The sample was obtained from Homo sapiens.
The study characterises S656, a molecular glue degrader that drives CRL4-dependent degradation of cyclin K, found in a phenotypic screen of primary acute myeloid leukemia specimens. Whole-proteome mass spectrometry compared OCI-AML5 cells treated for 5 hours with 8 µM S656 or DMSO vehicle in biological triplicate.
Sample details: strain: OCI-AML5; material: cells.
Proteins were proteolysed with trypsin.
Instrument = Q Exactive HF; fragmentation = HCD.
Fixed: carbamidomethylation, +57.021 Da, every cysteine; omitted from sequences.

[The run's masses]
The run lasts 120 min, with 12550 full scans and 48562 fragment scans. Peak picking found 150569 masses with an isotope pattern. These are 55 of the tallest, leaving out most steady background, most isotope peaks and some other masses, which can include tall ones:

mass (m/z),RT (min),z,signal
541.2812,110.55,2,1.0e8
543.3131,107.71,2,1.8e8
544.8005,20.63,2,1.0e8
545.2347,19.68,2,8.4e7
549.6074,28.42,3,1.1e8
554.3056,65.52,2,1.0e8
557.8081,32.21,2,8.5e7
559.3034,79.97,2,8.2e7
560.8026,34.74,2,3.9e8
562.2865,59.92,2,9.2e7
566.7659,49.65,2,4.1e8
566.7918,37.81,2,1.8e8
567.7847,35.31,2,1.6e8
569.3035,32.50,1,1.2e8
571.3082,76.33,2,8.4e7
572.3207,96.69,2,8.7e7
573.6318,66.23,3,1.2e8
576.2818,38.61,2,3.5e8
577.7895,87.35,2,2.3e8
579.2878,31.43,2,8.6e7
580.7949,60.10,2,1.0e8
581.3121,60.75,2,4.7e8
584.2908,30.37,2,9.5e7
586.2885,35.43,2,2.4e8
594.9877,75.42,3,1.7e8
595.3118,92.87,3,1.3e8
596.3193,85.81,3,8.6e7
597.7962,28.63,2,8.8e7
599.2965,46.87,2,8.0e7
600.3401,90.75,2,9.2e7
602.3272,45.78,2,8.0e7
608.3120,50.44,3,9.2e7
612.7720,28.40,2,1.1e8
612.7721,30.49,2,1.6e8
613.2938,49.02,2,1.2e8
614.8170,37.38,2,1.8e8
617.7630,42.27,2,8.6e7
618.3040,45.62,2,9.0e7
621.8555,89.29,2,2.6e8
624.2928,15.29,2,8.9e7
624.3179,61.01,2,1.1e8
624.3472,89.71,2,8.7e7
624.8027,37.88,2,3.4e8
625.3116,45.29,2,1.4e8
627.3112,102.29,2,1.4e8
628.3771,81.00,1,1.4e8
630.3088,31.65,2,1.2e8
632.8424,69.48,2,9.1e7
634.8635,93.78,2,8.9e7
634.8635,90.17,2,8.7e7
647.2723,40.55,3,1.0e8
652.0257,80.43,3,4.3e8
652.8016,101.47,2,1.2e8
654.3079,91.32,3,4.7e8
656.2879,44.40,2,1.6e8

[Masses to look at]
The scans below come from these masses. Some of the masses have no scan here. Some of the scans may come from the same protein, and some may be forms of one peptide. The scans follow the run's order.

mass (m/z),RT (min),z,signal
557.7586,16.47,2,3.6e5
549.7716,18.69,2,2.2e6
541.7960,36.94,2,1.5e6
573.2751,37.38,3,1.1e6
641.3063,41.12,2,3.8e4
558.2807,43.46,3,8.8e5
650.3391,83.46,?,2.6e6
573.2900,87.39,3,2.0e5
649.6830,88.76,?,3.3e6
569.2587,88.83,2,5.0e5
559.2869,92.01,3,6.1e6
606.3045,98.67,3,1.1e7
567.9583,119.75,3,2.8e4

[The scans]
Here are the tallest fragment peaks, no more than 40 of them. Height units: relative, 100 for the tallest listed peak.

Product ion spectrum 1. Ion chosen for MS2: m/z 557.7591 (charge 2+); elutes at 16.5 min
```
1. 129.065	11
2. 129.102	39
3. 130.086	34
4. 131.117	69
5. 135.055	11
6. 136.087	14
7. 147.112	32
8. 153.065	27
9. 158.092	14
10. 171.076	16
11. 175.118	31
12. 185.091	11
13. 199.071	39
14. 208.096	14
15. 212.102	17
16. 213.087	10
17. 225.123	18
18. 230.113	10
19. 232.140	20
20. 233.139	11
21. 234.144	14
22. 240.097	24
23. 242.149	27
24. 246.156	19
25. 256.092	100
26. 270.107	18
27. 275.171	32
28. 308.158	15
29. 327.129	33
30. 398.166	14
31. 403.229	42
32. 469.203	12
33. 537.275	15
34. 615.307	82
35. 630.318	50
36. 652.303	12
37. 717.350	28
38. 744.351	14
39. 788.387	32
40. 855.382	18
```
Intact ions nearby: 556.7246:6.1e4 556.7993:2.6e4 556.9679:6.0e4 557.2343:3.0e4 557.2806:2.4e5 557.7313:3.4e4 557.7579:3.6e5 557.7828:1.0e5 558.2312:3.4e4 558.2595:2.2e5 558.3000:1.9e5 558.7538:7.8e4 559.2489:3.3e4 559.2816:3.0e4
Best match: [Delta:H(2)C(2)]-DGGAASPATEGR
Estimated probability: 85%
Other possibilities: none found
Protein: CLIP-associating protein 1 (CLASP1, Q7Z460)
Annotated peaks: 256.092 b3; 630.318 y6; 199.071 b2; 327.129 b4; 788.387 y8; 175.118 y1; 717.350 y7; 232.140 y2; 212.102 int(AAS-18); 171.076 a2; 158.092 y1-17; 398.166 b5; 230.113 int(AAS)

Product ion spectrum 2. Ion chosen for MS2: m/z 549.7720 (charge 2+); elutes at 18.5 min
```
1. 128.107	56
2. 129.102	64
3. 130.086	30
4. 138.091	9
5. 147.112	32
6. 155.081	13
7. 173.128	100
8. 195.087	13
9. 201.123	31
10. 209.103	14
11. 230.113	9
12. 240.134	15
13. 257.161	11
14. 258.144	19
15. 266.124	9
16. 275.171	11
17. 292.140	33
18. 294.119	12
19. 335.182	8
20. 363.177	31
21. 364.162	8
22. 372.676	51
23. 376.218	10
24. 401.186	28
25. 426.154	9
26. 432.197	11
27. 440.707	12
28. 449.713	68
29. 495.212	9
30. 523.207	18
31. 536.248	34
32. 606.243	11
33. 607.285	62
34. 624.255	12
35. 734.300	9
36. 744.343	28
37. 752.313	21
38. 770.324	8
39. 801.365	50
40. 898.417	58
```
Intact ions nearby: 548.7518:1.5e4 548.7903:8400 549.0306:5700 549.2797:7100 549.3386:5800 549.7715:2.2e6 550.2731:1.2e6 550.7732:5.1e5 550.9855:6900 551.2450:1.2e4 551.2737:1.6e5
Best match: VTPGHACTQK
Estimated probability: 99%
Other possibilities: none found
Protein: Fructose-bisphosphate aldolase A (ALDOA, P04075)
Annotated peaks: 173.128 a2; 449.713 y8^2; 129.102 y1-18; 607.285 y5; 898.417 y8; 372.676 y6^2; 801.365 y7; 536.248 y4; 292.140 int(PGH); 147.112 y1; 201.123 b2; 363.177 int(PGHA); 130.086 y1-17; 744.343 y6; 401.186 y7^2; 258.144 y2-17; 523.207 int(PGHAC); 209.103 int(HA); 195.087 int(GH); 155.081 int(PG); 440.707 y8-18^2; 624.255 int(PGHACT); 275.171 y2; 257.161 y2-18; 376.218 y3; 266.124 int(GHA); 426.154 int(GHAC); 230.113 int(TQ); 364.162 y6-17^2

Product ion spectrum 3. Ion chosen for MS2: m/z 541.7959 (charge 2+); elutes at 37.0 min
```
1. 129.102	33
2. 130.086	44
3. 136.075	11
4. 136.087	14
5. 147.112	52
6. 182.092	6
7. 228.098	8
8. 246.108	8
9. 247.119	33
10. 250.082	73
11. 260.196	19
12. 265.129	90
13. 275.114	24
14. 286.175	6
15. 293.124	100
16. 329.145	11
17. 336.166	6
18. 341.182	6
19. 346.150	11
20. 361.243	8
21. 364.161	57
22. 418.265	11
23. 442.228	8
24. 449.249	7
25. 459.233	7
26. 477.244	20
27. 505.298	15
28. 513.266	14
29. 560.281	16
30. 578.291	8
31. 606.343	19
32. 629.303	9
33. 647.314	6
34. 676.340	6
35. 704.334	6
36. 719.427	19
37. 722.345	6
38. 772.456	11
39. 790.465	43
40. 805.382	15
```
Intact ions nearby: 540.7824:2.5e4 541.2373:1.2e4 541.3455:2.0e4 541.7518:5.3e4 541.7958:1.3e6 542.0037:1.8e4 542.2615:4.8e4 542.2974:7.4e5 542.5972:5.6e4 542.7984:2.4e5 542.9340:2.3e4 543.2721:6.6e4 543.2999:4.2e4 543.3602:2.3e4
Best match: [Delta:H(2)C(2)]-EHALTSGTIK
Estimated probability: 90%
Other possibilities: none found
Protein: Elongin-C (ELOC, Q15369)
Annotated peaks: 293.124 b2; 265.129 a2; 364.161 b3; 147.112 y1; 130.086 y1-17; 790.465 y8; 129.102 y1-18; 275.114 b2-18; 477.244 b4; 606.343 y6; 719.427 y7; 260.196 y2; 560.281 b5-18; 505.298 y5; 805.382 b8-18; 346.150 b3-18; 418.265 y4; 772.456 y8-18; 228.098 int(TSG-18); 578.291 b5; 246.108 int(TSG); 361.243 y3; 459.233 b4-18; 449.249 a4; 704.334 b7-18; 647.314 b6-18; 336.166 a3; 722.345 b7; 286.175 int(ALT)

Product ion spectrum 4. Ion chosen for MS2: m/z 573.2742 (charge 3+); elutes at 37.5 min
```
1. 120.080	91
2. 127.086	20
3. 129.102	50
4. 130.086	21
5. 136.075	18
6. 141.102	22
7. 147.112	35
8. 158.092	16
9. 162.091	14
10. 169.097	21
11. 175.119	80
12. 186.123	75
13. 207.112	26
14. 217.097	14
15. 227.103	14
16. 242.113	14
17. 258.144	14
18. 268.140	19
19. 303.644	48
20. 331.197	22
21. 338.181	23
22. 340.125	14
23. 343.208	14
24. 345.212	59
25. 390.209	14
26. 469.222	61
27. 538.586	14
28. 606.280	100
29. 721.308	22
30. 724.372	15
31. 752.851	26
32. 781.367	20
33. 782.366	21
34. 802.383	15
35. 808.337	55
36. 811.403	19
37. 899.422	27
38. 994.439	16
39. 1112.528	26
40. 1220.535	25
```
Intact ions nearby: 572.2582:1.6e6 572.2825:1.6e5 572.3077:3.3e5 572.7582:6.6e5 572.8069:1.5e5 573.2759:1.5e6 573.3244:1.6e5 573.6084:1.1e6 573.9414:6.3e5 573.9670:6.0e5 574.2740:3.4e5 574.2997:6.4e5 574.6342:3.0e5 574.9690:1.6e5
Best match: NVQRPESVSDHMYR
Estimated probability: 99%
Other possibilities: none found
Protein: 5'-deoxynucleotidase HDDC2 (HDDC2, Q7Z4H3)
Annotated peaks: 606.280 y4; 175.119 y1; 186.123 a2; 469.222 y3; 808.337 y6; 303.644 y4^2; 752.851 y12^2; 1112.528 b10; 1220.535 y10; 338.181 y2; 721.308 y5; 811.403 b7; 136.075 imm. Y; 994.439 y8; 158.092 y1-17; 802.383 y13^2; 724.372 b6; 340.125 int(SDH); 227.103 int(PE)

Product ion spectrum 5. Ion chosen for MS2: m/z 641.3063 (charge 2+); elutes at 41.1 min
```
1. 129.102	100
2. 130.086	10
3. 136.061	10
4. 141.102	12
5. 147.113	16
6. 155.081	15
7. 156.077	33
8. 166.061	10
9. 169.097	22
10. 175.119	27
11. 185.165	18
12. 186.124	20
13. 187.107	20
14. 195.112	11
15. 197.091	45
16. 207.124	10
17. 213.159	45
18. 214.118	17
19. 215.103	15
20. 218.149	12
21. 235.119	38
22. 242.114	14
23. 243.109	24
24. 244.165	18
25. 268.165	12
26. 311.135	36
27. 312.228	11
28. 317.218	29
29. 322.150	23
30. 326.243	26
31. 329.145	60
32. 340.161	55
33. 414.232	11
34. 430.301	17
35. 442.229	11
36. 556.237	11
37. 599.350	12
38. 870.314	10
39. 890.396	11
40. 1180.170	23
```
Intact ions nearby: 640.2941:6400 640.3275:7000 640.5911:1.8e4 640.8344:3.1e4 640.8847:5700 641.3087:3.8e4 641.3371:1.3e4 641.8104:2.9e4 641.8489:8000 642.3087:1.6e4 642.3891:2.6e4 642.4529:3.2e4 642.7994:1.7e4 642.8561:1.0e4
Best match: [Delta:H(2)C(2)]-STNIAAAASEPHS
Estimated probability: 90%
Other possibilities: none found
Protein: 5'-deoxynucleotidase HDDC2 (HDDC2, Q7Z4H3)
Annotated peaks: 329.145 b3; 340.161 y3; 197.091 b2-18; 311.135 b3-18; 243.109 y2; 322.150 y3-18; 187.107 a2; 214.118 int(AAA); 215.103 b2; 442.229 b4; 556.237 y5; 414.232 a4

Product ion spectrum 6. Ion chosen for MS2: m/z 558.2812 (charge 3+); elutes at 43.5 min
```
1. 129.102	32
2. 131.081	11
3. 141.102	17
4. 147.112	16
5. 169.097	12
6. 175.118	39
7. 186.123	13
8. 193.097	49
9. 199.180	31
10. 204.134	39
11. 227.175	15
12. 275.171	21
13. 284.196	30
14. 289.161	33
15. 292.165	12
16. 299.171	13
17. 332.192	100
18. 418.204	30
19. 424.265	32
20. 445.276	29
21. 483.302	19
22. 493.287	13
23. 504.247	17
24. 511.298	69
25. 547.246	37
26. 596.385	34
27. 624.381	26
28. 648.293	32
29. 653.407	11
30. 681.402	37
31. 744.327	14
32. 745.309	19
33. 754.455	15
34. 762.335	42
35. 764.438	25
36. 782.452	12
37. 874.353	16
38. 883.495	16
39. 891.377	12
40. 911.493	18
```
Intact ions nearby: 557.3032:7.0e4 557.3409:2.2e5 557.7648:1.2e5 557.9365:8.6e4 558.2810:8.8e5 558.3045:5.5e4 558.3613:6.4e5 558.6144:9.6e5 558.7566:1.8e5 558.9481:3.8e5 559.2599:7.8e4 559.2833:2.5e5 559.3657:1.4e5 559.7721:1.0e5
Best match: [Delta:H(2)C(2)]-RLQSIGTENTEENR
Estimated probability: 85%
Other possibilities: none found
Protein: Fructose-bisphosphate aldolase A (ALDOA, P04075)
Annotated peaks: 511.298 b4; 762.335 y6; 175.118 y1; 681.402 b6; 547.246 y4; 596.385 a5; 289.161 y2; 424.265 b3; 648.293 y5; 418.204 y3; 624.381 b5; 764.438 b7-18; 745.309 y6-17; 483.302 a4; 911.493 b8; 874.353 y7-17; 883.495 a8; 754.455 a7; 744.327 y6-18; 493.287 b4-18; 782.452 b7; 891.377 y7; 653.407 a6

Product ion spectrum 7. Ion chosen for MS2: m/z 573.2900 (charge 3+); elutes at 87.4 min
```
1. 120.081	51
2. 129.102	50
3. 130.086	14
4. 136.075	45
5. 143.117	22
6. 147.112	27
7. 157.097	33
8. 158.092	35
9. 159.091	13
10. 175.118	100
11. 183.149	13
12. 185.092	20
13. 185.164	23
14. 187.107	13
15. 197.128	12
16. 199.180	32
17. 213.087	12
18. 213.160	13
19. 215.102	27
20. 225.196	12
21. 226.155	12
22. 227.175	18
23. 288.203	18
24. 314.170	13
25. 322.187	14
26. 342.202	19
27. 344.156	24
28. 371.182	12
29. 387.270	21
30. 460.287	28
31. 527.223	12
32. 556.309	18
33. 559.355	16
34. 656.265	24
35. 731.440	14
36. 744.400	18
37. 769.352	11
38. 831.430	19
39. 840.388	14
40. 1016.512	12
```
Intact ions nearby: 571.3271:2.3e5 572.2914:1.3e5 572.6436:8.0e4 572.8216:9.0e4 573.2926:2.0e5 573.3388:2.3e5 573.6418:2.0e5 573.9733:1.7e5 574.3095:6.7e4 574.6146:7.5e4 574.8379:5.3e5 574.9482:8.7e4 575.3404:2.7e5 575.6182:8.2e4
Best match: [Delta:H(2)C(2)]-FSHEEIAM[Oxidation]ATVTALR
Estimated probability: 80%
Other possibilities: none found
Protein: Fructose-bisphosphate aldolase A (ALDOA, P04075), if the peptide is right
Annotated peaks: 175.118 y1; 120.081 imm. F; 158.092 y1-17; 460.287 y4; 656.265 b5; 288.203 y2; 559.355 y5; 731.440 y7; 840.388 b7; 314.170 int(EIA); 527.223 b4; 769.352 b6

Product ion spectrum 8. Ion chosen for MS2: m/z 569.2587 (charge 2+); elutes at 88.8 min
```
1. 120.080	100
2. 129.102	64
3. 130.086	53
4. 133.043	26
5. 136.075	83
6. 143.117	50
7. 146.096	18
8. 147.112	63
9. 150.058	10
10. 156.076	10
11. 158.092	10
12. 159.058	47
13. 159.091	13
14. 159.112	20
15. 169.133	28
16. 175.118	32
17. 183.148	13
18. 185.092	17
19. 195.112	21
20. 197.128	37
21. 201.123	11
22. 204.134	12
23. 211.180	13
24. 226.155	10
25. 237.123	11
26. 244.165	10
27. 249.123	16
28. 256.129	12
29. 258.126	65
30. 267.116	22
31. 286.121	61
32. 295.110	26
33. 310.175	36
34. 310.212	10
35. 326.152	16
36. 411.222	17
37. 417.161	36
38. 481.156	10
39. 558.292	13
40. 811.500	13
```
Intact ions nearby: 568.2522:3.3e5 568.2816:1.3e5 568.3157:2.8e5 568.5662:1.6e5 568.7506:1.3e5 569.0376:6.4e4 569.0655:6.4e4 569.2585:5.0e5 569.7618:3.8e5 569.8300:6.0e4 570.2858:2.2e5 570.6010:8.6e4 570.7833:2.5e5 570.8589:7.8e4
Best match: [Delta:H(2)C(2)]-VCMYFTYK
Estimated probability: 90%
Other possibilities: none found
Protein: Elongin-C (ELOC, Q15369)
Annotated peaks: 120.080 imm. F; 136.075 imm. Y; 258.126 a2; 129.102 y1-18; 147.112 y1; 286.121 b2; 130.086 y1-17; 417.161 b3; 310.175 y2; 133.043 imm. C(cam); 295.110 int(MY); 267.116 int(MY-28); 411.222 y3; 249.123 int(FT); 558.292 y4

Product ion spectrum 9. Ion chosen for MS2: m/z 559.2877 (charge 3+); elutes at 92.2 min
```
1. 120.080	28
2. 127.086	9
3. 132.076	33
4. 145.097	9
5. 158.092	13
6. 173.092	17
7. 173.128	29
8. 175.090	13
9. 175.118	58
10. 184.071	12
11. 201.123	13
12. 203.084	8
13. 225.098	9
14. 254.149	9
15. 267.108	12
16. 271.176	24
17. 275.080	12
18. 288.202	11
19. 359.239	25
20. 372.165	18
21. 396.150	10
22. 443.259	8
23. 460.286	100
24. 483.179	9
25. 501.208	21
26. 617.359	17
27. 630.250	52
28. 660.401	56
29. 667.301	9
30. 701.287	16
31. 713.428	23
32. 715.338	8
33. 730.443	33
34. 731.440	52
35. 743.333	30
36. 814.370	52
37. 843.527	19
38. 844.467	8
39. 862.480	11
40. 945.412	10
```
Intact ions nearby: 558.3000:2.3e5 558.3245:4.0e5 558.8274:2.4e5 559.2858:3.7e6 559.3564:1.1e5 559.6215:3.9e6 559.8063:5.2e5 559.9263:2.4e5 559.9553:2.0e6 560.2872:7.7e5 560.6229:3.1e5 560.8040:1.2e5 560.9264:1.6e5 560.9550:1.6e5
Best match: FSHEEIAMATVTALR
Estimated probability: 99%
Other possibilities: none found
Protein: Fructose-bisphosphate aldolase A (ALDOA, P04075)
Annotated peaks: 460.286 y4; 175.118 y1; 660.401 y6; 814.370 b7; 630.250 b5; 731.440 y7; 743.333 b6; 173.128 int(TV-28); 120.080 imm. F; 359.239 y3; 271.176 y2-17; 713.428 y7-18; 501.208 b4; 372.165 b3; 173.092 int(AT); 175.090 int(AM-28); 158.092 y1-17; 201.123 int(TV); 267.108 int(HE); 862.480 y8; 288.202 y2; 396.150 int(HEE); 945.412 b8; 225.098 int(SH); 145.097 int(AT-28); 483.179 int(SHEE); 443.259 y4-17; 203.084 int(AM); 715.338 a6; 844.467 y8-18

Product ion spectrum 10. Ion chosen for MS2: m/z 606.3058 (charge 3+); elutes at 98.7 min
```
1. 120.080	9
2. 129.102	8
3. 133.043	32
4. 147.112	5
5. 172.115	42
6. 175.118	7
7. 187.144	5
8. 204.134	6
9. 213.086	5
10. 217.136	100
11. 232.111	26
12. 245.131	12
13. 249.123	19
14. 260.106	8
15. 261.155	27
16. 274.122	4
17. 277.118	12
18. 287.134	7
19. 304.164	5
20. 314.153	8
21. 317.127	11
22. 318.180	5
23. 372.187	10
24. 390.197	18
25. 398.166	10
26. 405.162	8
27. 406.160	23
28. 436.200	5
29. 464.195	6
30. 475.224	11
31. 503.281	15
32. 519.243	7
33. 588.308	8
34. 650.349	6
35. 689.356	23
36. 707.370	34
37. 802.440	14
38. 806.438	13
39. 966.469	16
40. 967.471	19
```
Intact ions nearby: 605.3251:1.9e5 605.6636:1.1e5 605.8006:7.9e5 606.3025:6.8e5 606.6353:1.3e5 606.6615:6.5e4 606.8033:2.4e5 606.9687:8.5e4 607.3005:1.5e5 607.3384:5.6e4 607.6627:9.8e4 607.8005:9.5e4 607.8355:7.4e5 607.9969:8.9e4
Best match: GLISTPPSDM[Oxidation]LPTTEGGK
Estimated probability: 90%
Other possibilities: none found
Protein: BTB/POZ domain-containing protein 7 (BTBD7, Q9P203)
Annotated peaks: 261.155 y3; 390.197 y4; 372.187 y4-18; 129.102 y1-18; 204.134 y2; 147.112 y1

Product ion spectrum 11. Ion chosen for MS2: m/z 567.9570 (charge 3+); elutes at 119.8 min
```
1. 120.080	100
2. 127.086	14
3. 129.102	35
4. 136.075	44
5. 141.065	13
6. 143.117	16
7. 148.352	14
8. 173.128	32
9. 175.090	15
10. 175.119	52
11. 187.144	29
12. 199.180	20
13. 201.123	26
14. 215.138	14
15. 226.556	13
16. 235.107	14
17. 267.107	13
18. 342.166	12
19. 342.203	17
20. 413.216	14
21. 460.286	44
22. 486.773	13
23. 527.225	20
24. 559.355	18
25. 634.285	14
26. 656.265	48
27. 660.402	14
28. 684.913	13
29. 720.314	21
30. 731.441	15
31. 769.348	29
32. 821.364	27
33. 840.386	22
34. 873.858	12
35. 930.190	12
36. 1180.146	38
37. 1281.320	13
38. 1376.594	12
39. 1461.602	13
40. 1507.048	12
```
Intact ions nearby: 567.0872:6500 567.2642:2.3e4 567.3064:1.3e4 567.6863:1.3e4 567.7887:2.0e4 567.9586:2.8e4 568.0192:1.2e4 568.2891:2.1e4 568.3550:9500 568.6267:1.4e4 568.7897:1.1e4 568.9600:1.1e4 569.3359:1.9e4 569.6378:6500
Compared with scan 9, this peptide measures about 26.01 Da heavier. The peaks in common include scan 9's y1, y4, y6 and y7. Moved by the same mass: scan 9's b4 to 527.225, b5 to 656.265, b6 to 769.348, b7 to 840.386.
Best match: [Delta:H(2)C(2)]-FSHEEIAMATVTALR
Estimated probability: 70%
Other possibilities: none found
Protein: Fructose-bisphosphate aldolase A (ALDOA, P04075), if the peptide is right
Annotated peaks: 120.080 imm. F; 175.119 y1; 656.265 b5; 460.286 y4; 769.348 b6; 840.386 b7; 527.225 b4; 559.355 y5; 731.441 y7; 660.402 y6

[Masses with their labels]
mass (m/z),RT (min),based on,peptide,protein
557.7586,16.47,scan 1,[Delta:H(2)C(2)]-DGGAASPATEGR,CLASP1
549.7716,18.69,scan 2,VTPGHACTQK,ALDOA
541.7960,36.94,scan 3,[Delta:H(2)C(2)]-EHALTSGTIK,ELOC
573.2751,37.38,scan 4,NVQRPESVSDHMYR,HDDC2
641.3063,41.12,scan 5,[Delta:H(2)C(2)]-STNIAAAASEPHS,HDDC2
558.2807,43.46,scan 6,[Delta:H(2)C(2)]-RLQSIGTENTEENR,ALDOA
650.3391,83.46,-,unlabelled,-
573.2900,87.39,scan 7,[Delta:H(2)C(2)]-FSHEEIAM[Oxidation]ATVTALR (uncertain),"ALDOA, if the peptide is right"
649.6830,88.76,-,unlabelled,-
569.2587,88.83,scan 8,[Delta:H(2)C(2)]-VCMYFTYK,ELOC
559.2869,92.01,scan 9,FSHEEIAMATVTALR,ALDOA
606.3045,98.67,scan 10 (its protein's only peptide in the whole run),GLISTPPSDM[Oxidation]LPTTEGGK,BTBD7 (rests on one peptide)
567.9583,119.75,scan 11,[Delta:H(2)C(2)]-FSHEEIAMATVTALR (uncertain),"ALDOA, if the peptide is right"

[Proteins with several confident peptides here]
- Scans 2, 6 and 9: 3 peptides of Fructose-bisphosphate aldolase A (ALDOA, P04075). These scans cover residues 43-56 and 234-258 of its 364 residues. Scans 7 and 11 may belong here too.
- Scans 3 and 8: 2 peptides of Elongin-C (ELOC, Q15369). These scans cover residues 34-43 and 73-80 of its 112 residues.
- Scans 4 and 5: 2 peptides of 5'-deoxynucleotidase HDDC2 (HDDC2, Q7Z4H3). These scans cover residues 39-52 and 192-204 of its 204 residues.